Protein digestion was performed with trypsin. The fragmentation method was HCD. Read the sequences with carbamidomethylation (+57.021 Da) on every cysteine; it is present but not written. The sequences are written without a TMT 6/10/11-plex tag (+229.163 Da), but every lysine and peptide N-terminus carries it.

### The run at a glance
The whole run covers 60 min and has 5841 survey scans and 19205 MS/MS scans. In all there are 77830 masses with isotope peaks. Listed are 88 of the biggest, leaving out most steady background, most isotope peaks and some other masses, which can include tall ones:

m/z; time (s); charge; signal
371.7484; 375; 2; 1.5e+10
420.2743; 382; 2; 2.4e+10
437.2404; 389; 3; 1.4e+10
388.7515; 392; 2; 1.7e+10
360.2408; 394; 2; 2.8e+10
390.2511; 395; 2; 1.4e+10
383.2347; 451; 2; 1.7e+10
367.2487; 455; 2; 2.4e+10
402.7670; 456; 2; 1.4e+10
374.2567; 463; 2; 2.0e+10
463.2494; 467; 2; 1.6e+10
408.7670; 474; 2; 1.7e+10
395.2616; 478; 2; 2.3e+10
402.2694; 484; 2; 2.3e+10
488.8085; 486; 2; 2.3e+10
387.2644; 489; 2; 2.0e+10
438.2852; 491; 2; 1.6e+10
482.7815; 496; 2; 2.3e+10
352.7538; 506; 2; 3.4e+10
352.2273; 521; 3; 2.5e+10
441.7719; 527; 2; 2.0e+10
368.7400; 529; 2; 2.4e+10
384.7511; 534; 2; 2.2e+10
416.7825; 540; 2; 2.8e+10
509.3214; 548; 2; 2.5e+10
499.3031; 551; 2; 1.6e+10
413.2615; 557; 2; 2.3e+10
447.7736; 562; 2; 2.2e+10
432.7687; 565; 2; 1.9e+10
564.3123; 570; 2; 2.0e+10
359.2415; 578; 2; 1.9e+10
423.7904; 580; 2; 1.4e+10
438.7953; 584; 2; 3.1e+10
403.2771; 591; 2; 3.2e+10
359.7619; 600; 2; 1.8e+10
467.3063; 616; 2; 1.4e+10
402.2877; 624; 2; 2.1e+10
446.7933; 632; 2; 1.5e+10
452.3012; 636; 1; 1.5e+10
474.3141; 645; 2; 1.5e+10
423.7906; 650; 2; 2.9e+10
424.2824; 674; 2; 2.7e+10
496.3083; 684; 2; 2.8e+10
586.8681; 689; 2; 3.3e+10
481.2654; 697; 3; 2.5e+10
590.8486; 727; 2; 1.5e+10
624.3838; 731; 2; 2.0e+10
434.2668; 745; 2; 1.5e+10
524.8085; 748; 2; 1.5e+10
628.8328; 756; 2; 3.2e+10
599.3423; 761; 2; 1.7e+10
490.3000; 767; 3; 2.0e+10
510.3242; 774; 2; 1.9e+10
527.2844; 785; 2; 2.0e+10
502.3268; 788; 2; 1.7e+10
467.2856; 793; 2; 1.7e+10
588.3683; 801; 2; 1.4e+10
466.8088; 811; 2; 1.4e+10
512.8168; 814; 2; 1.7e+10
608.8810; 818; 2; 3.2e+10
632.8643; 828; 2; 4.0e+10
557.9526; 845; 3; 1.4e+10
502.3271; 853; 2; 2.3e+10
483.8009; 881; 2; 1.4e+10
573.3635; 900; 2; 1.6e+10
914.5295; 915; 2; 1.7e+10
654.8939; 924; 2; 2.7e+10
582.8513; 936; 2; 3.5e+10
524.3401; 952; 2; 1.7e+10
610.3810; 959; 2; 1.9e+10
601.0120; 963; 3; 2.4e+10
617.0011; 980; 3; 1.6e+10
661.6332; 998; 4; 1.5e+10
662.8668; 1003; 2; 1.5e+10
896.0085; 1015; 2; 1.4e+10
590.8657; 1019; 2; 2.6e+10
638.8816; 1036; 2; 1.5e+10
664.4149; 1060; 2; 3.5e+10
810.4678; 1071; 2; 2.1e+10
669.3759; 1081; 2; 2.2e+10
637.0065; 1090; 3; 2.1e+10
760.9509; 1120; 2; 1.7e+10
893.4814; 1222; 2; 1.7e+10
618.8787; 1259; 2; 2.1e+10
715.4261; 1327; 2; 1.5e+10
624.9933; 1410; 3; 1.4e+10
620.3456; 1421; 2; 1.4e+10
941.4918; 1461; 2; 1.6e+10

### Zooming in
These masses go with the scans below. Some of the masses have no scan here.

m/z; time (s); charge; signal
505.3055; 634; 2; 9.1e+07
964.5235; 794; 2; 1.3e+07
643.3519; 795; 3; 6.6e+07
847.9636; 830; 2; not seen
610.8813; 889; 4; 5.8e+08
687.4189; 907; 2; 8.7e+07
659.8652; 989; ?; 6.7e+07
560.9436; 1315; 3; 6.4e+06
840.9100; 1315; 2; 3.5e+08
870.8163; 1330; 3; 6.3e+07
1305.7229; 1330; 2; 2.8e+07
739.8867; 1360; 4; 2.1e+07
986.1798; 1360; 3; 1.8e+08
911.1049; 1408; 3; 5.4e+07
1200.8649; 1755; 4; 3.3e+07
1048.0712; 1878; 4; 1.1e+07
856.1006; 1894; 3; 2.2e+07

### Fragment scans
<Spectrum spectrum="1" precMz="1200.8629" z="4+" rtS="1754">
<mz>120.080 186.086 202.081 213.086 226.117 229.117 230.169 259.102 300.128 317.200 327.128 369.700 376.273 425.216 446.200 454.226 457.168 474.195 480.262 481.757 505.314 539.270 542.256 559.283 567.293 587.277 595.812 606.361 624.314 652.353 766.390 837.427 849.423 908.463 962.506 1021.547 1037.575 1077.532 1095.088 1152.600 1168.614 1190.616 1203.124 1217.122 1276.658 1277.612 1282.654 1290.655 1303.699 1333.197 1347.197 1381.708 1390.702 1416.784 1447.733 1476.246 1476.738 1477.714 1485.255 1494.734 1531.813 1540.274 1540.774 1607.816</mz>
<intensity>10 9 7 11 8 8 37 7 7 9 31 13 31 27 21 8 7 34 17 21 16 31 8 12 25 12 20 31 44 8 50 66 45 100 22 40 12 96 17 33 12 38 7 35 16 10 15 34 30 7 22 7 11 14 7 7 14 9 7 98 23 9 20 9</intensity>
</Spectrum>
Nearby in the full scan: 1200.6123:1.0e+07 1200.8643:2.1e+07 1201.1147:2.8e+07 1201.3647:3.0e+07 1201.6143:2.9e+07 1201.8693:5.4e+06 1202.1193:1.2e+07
Assignment: SYSGPQIDILIDQGKDDEFLSNGQLLPDNFIAACTEK as its M+1 isotope
Assignment confidence: 85%
Also possible: SYSGPQIDILIDQGKDDEFLSN(+0.98)GQLLPDNFIAACTEK (prob. 10%)
Annotation for the first candidate: imm. F at 120.080 | internal QG at 186.086 | internal SN at 202.081 | internal PD at 213.086 | internal PQ at 226.117 | internal ID at 229.117 | cleaved tag at 230.169 | internal SNG at 259.102 | internal NGQ at 300.128 | b1 at 317.200 | internal PDN at 327.128 | y1 at 376.273 | internal PQID at 454.226 | internal PDNF at 474.195 | b2 at 480.262 | y2 at 505.314 | b3 at 567.293 | internal PDNFI at 587.277 | y3 at 606.361 | b4 at 624.314 | y4 at 766.390 | y5 at 837.427 | b6 at 849.423 | y6 at 908.463 | b7 at 962.506 | y7 at 1021.547 | b15++ at 1037.575 | b8 at 1077.532 | b16++ at 1095.088 | b17++ at 1152.600 | y8 at 1168.614 | b9 at 1190.616 | b18++ at 1217.122 | y9 at 1282.654 | b19++ at 1290.655 | b10 at 1303.699 | b20++ at 1347.197 | b21-H2O++ at 1381.708 | b21++ at 1390.702 | b11 at 1416.784 | b22++ at 1447.733 | b23++ at 1476.246 | b23++ M+1 at 1476.738 | y11-NH3 at 1477.714 | y11 at 1494.734 | b12 at 1531.813 | b24++ at 1540.274 | b24++ M+1 at 1540.774 | y12 at 1607.816

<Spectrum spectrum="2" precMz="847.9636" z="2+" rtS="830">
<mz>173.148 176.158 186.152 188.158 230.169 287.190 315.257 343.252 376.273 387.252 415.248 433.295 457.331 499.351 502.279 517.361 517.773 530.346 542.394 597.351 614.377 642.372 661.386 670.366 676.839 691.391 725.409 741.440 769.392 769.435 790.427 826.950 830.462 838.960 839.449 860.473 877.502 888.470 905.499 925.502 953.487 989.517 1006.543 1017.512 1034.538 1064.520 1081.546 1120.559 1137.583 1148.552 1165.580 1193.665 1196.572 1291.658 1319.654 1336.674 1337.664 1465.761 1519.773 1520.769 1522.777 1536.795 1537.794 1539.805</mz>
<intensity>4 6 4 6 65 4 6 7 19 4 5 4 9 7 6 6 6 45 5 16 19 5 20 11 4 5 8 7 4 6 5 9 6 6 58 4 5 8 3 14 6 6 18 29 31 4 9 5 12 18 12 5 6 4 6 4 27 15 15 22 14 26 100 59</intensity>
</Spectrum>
Assignment: IRDQYEMPGK
Assignment confidence: 99%
Also possible: none found
Annotation: cleaved tag at 230.169 | a1 at 315.257 | b1 at 343.252 | y1 at 376.273 | y2 at 433.295 | b2 at 499.351 | b6++ at 517.773 | y3 at 530.346 | b3-NH3 at 597.351 | b3 at 614.377 | y4 at 661.386 | y9++ at 676.839 | b4-NH3 at 725.409 | y5 at 790.427 | p-H2O++ at 838.960 | p-NH3++ at 839.449 | a5 at 877.502 | b5-NH3 at 888.470 | b5 at 905.499 | y6 at 953.487 | a6 at 1006.543 | b6-NH3 at 1017.512 | b6 at 1034.538 | y7-NH3 at 1064.520 | y7 at 1081.546 | a7 at 1137.583 | b7-NH3 at 1148.552 | b7 at 1165.580 | y8 at 1196.572 | a9 at 1291.658 | b9 at 1319.654

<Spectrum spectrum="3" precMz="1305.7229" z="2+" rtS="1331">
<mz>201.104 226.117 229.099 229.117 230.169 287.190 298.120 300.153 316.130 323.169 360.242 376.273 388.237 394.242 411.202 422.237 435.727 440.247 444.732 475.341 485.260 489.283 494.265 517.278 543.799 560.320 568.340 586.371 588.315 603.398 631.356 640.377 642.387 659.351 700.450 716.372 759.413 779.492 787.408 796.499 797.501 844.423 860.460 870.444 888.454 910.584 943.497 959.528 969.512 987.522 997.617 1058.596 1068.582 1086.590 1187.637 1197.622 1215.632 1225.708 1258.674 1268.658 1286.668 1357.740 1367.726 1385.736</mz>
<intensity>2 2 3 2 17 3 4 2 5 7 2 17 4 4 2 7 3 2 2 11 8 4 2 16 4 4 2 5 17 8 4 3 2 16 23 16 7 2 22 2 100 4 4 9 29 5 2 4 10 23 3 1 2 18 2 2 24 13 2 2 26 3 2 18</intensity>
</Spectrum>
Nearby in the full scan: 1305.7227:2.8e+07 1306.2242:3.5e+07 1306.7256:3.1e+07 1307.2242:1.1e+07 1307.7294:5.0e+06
Assignment: GTEAAGATVVEAVPMSLPPQVK
Assignment confidence: 99%
Also possible: none found
Annotation: internal PM-CO at 201.104 | internal PQ at 226.117 | internal PM at 229.099 | internal VE at 229.117 | cleaved tag at 230.169 | b1 at 287.190 | internal PMS-H2O at 298.120 | internal VEA at 300.153 | internal PMS at 316.130 | internal PPQ at 323.169 | a2 at 360.242 | y1 at 376.273 | b2 at 388.237 | internal PPQV at 422.237 | y2 at 475.341 | a3 at 489.283 | b3 at 517.278 | a4 at 560.320 | y3-NH3 at 586.371 | b4 at 588.315 | y3 at 603.398 | a5 at 631.356 | b5 at 659.351 | y4 at 700.450 | b6 at 716.372 | a7 at 759.413 | b7 at 787.408 | y5 at 797.501 | a8 at 860.460 | b8-H2O at 870.444 | b8 at 888.454 | y6 at 910.584 | a9 at 959.528 | b9-H2O at 969.512 | b9 at 987.522 | y7 at 997.617 | a10 at 1058.596 | b10-H2O at 1068.582 | b10 at 1086.590 | a11 at 1187.637 | b11-H2O at 1197.622 | b11 at 1215.632 | y9 at 1225.708 | a12 at 1258.674 | b12-H2O at 1268.658 | b12 at 1286.668 | a13 at 1357.740 | b13-H2O at 1367.726 | b13 at 1385.736

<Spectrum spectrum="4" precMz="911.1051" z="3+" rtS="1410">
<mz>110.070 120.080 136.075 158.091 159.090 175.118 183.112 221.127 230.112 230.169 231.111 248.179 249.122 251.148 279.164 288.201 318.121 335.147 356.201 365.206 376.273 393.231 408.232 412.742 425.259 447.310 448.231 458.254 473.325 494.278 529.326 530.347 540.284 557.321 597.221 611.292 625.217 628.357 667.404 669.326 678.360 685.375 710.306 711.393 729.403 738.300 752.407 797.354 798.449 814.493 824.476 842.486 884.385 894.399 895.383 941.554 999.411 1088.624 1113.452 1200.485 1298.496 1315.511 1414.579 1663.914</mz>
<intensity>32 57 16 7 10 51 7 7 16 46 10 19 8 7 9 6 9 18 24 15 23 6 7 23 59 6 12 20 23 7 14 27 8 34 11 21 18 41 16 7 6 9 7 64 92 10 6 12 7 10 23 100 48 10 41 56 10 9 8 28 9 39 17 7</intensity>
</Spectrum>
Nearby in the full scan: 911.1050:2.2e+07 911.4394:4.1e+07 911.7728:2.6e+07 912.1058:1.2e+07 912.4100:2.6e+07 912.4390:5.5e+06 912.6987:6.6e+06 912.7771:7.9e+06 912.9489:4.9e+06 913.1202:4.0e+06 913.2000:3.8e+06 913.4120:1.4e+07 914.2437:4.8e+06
Assignment: NNVATLVFTQVDSNDSGEYICR
Assignment confidence: 99%
Also possible: none found
Annotation: imm. F at 120.080 | imm. Y at 136.075 | y1-NH3 at 158.091 | y1 at 175.118 | internal FT-CO at 221.127 | internal TQ at 230.112 | cleaved tag at 230.169 | internal FT-H2O at 231.111 | internal FT at 249.122 | y2-NH3 at 318.121 | y2 at 335.147 | y3 at 448.231 | b2 at 458.254 | a3 at 529.326 | b3 at 557.321 | y4 at 611.292 | b4 at 628.357 | b5-H2O at 711.393 | b5 at 729.403 | y6 at 797.354 | a6 at 814.493 | b6-H2O at 824.476 | b6 at 842.486 | y7 at 884.385 | b7 at 941.554 | y8 at 999.411 | b8 at 1088.624 | y9 at 1113.452 | y10 at 1200.485 | y11-NH3 at 1298.496 | y11 at 1315.511 | y12 at 1414.579

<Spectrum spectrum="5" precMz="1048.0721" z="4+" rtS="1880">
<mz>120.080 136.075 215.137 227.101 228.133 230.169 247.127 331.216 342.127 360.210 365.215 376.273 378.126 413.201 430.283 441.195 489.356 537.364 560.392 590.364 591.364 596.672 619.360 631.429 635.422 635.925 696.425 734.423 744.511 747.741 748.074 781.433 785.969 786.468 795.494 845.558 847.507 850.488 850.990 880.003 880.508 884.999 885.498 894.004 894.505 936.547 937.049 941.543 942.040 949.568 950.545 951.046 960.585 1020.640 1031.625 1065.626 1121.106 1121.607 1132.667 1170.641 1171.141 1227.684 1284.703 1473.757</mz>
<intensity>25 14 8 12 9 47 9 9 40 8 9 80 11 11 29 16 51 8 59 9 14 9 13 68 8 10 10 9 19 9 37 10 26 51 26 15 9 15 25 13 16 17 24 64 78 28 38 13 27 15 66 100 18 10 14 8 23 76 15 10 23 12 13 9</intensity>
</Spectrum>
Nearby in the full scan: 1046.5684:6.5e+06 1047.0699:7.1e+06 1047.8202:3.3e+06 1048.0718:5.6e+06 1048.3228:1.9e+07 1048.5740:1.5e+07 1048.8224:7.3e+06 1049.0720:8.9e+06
Assignment: KKEPVGEDESIPEDVLNFDDLTADTLAALK
Assignment confidence: 99%
Also possible: none found
Annotation: imm. F at 120.080 | internal LT at 215.137 | internal EP at 227.101 | internal LN at 228.133 | cleaved tag at 230.169 | internal PED at 342.127 | y1 at 376.273 | internal FDD at 378.126 | internal PEDV at 441.195 | y2 at 489.356 | b3++ at 537.364 | y3 at 560.392 | y4 at 631.429 | b5++ at 635.422 | b5++ M+1 at 635.925 | y5 at 744.511 | b14+++ at 747.741 | b8++ at 785.969 | y6 at 845.558 | b9++ at 850.488 | b9++ M+1 at 850.990 | b10-H2O++ at 884.999 | b10-NH3++ at 885.498 | b10++ at 894.004 | b10++ M+1 at 894.505 | b11-H2O++ at 941.543 | b11-NH3++ at 942.040 | b11++ at 950.545 | b11++ M+1 at 951.046 | y7 at 960.585 | y8 at 1031.625 | b14++ at 1121.106 | y9 at 1132.667 | b15++ at 1170.641 | b15++ M+1 at 1171.141

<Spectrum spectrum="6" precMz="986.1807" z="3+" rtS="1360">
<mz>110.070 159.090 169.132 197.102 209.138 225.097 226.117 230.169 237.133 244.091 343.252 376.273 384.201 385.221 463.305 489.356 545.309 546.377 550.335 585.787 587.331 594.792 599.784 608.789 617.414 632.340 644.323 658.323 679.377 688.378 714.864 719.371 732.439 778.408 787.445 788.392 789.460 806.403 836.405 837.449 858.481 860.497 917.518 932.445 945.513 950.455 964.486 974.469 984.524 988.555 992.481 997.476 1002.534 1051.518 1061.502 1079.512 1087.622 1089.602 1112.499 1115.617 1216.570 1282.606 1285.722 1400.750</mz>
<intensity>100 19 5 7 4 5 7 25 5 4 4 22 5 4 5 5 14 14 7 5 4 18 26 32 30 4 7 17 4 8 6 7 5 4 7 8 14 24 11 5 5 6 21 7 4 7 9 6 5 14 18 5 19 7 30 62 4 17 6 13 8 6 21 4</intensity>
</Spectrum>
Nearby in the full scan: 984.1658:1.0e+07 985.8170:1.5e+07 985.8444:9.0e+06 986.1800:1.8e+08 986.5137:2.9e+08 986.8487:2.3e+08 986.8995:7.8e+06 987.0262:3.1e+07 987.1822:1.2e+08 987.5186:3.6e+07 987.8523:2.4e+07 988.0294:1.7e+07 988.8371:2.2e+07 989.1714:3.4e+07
Assignment: LSDSSSWSHVLQDPVTAGAGDAGLK
Assignment confidence: 99%
Also possible: none found
Annotation: imm. H at 110.070 | imm. W at 159.090 | internal SH-CO at 197.102 | internal HV-CO at 209.138 | internal SH at 225.097 | cleaved tag at 230.169 | internal HV at 237.133 | internal QD at 244.091 | b1 at 343.252 | y1 at 376.273 | y2 at 489.356 | b3 at 545.309 | y3 at 546.377 | b9-H2O++ at 599.784 | b9++ at 608.789 | y4 at 617.414 | b4 at 632.340 | b10++ at 658.323 | b11++ at 714.864 | b5 at 719.371 | y5 at 732.439 | a6 at 778.408 | b6-H2O at 788.392 | y6 at 789.460 | b6 at 806.403 | b13++ at 836.405 | y7 at 860.497 | y8 at 917.518 | a7 at 964.486 | b7-H2O at 974.469 | y9 at 988.555 | b7 at 992.481 | a8 at 1051.518 | b8-H2O at 1061.502 | b8 at 1079.512 | y10 at 1089.602 | b9 at 1216.570 | b24-NH3++ at 1282.606 | y12 at 1285.722 | y13 at 1400.750

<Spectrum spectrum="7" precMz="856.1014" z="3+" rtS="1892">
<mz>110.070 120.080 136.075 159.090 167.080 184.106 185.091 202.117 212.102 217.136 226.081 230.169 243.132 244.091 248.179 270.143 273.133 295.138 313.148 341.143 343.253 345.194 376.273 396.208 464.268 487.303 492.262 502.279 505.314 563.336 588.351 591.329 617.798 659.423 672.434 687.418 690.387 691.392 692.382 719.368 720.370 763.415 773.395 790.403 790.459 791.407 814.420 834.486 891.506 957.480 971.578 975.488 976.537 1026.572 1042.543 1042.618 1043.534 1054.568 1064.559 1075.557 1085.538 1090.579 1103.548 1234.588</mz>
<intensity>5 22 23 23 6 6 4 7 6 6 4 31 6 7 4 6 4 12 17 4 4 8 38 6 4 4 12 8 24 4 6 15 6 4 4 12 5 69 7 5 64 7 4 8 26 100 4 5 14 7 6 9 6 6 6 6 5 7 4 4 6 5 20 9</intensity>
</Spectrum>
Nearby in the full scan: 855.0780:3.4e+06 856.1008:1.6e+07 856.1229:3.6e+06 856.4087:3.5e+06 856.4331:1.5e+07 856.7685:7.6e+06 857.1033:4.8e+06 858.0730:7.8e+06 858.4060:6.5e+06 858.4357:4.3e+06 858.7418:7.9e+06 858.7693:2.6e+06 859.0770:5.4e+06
Assignment: DFVEAPSQMLENWVWEK
Assignment confidence: 99%
Also possible: none found
Annotation: imm. F at 120.080 | imm. W at 159.090 | internal PS-H2O at 167.080 | internal PS at 185.091 | internal EN-H2O at 226.081 | cleaved tag at 230.169 | internal LE at 243.132 | internal EN at 244.091 | internal PSQ-H2O at 295.138 | internal PSQ at 313.148 | b1 at 345.194 | y1 at 376.273 | a2 at 464.268 | y2-H2O at 487.303 | b2 at 492.262 | y2 at 505.314 | a3 at 563.336 | b3 at 591.329 | y3 at 691.392 | b4 at 720.370 | a5 at 763.415 | b5-H2O at 773.395 | y4 at 790.459 | b5 at 791.407 | b7-H2O at 957.480 | b7 at 975.488 | y5 at 976.537 | a8 at 1075.557 | b8-H2O at 1085.538 | y6 at 1090.579 | b8 at 1103.548 | b9 at 1234.588

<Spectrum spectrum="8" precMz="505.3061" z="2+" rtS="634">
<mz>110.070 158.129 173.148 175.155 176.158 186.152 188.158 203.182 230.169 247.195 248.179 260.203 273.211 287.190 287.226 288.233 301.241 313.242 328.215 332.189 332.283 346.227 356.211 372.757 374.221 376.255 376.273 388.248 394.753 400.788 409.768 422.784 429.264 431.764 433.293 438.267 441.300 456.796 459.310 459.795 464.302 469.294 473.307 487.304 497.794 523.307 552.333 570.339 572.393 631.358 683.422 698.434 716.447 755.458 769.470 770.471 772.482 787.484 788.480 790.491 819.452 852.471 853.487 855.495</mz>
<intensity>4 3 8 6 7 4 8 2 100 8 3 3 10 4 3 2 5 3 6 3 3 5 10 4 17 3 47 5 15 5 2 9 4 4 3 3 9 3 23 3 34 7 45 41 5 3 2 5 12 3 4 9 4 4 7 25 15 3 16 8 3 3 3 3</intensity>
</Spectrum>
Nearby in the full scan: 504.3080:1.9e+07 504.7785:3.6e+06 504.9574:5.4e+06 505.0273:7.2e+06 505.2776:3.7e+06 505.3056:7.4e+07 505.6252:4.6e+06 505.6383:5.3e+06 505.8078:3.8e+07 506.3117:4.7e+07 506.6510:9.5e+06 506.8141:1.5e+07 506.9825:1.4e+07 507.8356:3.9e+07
Assignment: unknown

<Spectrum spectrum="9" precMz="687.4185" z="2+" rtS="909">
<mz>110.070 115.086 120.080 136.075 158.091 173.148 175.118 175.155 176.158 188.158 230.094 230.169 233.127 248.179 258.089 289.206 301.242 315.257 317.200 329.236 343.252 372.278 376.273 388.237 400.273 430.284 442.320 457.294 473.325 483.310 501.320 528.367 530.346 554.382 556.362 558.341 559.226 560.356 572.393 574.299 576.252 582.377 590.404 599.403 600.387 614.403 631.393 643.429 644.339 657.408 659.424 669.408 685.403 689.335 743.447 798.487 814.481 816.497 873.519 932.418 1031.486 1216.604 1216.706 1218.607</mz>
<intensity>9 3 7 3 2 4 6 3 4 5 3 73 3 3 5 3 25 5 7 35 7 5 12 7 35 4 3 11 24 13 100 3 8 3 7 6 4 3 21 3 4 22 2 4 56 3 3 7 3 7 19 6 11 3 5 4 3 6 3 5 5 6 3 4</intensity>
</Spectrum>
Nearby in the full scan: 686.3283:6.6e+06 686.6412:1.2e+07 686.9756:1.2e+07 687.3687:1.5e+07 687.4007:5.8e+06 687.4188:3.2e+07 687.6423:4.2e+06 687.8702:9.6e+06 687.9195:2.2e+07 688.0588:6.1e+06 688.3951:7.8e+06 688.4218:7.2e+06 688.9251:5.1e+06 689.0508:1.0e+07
Assignment: SAILEASPK
Assignment confidence: 99%
Also possible: none found
Annotation: cleaved tag at 230.169 | a1 at 289.206 | b1 at 317.200 | y1 at 376.273 | b2 at 388.237 | y2 at 473.325 | b3-H2O at 483.310 | b3 at 501.320 | y3 at 560.356 | b4 at 614.403 | y4 at 631.393 | b5 at 743.447 | b6 at 814.481 | y6 at 873.519

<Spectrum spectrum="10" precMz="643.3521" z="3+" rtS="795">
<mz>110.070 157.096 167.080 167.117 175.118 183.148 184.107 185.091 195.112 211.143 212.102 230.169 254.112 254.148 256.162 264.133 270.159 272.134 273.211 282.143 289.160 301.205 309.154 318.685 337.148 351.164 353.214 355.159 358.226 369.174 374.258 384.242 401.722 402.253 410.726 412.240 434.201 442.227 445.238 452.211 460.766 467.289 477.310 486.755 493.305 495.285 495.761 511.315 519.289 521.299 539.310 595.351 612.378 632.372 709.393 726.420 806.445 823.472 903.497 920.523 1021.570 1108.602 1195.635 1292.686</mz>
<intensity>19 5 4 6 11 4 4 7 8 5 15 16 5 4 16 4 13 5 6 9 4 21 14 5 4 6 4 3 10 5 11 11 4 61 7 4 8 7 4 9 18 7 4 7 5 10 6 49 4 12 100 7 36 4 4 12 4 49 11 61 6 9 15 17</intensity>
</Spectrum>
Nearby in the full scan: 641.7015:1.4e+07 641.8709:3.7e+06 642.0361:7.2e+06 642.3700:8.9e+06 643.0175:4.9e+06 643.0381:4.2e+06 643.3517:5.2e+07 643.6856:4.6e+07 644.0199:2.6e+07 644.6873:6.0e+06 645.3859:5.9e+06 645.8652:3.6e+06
Assignment: ATHPPSSTPPNPLLNR
Assignment confidence: 99%
Also possible: none found
Annotation: imm. H at 110.070 | internal PS-CO at 157.096 | internal PS-H2O at 167.080 | internal PP-CO at 167.117 | y1 at 175.118 | internal PL-CO at 183.148 | internal PN-CO at 184.107 | internal PS at 185.091 | internal PP at 195.112 | internal PL at 211.143 | internal PN at 212.102 | cleaved tag at 230.169 | internal PPS-H2O at 264.133 | b3++ at 270.159 | y2-NH3 at 272.134 | a1 at 273.211 | internal PPS at 282.143 | y2 at 289.160 | b1 at 301.205 | internal PPN at 309.154 | b4++ at 318.685 | internal PPSS at 369.174 | a2 at 374.258 | b2-H2O at 384.242 | b6-H2O++ at 401.722 | b2 at 402.253 | b6++ at 410.726 | y7++ at 412.240 | b7-H2O++ at 445.238 | y8++ at 460.766 | b8-H2O++ at 495.761 | a3 at 511.315 | internal PPNPL at 519.289 | b3-H2O at 521.299 | b3 at 539.310 | y5-NH3 at 595.351 | y5 at 612.378 | internal PPNPLL at 632.372 | y6-NH3 at 709.393 | y6 at 726.420 | y7-NH3 at 806.445 | y7 at 823.472 | y8-NH3 at 903.497 | y8 at 920.523 | y9 at 1021.570 | y10 at 1108.602 | y11 at 1195.635 | y12 at 1292.686

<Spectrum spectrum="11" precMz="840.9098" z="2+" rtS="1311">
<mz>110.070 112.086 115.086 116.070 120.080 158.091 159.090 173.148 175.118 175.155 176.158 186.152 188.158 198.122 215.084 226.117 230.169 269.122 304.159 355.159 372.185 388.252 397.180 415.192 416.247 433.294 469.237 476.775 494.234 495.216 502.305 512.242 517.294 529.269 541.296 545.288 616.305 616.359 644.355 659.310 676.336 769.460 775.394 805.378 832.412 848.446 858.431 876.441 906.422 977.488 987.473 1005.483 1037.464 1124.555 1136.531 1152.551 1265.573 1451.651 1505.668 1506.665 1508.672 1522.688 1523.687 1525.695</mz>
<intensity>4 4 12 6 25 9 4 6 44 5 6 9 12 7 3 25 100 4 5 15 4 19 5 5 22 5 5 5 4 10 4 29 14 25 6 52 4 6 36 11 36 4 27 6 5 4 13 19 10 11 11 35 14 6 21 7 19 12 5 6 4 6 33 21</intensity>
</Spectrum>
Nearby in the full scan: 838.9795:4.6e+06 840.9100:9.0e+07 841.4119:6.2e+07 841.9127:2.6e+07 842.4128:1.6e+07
Assignment: WEVMTEFPQER
Assignment confidence: 99%
Also possible: none found
Annotation: imm. R-NH3 at 112.086 | imm. F at 120.080 | y1-NH3 at 158.091 | imm. W at 159.090 | y1 at 175.118 | internal PQ-CO at 198.122 | internal PQ at 226.117 | cleaved tag at 230.169 | y2 at 304.159 | internal PQE at 355.159 | a1 at 388.252 | y3-NH3 at 415.192 | b1 at 416.247 | y4-NH3 at 512.242 | a2 at 517.294 | y4 at 529.269 | b2 at 545.288 | a3 at 616.359 | b3 at 644.355 | y5-NH3 at 659.310 | y5 at 676.336 | b4 at 775.394 | y6 at 805.378 | a5 at 848.446 | b5-H2O at 858.431 | b5 at 876.441 | y7 at 906.422 | a6 at 977.488 | b6-H2O at 987.473 | b6 at 1005.483 | y8 at 1037.464 | a7 at 1124.555 | y9 at 1136.531 | b7 at 1152.551 | y10 at 1265.573

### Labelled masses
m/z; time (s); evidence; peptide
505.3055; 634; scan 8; no label
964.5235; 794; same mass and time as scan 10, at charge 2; ATHPPSSTPPNPLLNR
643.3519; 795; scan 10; ATHPPSSTPPNPLLNR
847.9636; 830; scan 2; IRDQYEMPGK
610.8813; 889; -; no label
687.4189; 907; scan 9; SAILEASPK
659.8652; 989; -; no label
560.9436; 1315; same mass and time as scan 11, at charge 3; WEVMTEFPQER
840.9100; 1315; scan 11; WEVMTEFPQER
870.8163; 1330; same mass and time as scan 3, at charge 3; GTEAAGATVVEAVPMSLPPQVK
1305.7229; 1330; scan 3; GTEAAGATVVEAVPMSLPPQVK
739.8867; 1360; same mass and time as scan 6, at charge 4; LSDSSSWSHVLQDPVTAGAGDAGLK
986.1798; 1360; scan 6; LSDSSSWSHVLQDPVTAGAGDAGLK
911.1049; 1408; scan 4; NNVATLVFTQVDSNDSGEYICR
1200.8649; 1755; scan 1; SYSGPQIDILIDQGKDDEFLSNGQLLPDNFIAACTEK as its M+1 isotope
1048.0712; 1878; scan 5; KKEPVGEDESIPEDVLNFDDLTADTLAALK
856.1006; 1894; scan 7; DFVEAPSQMLENWVWEK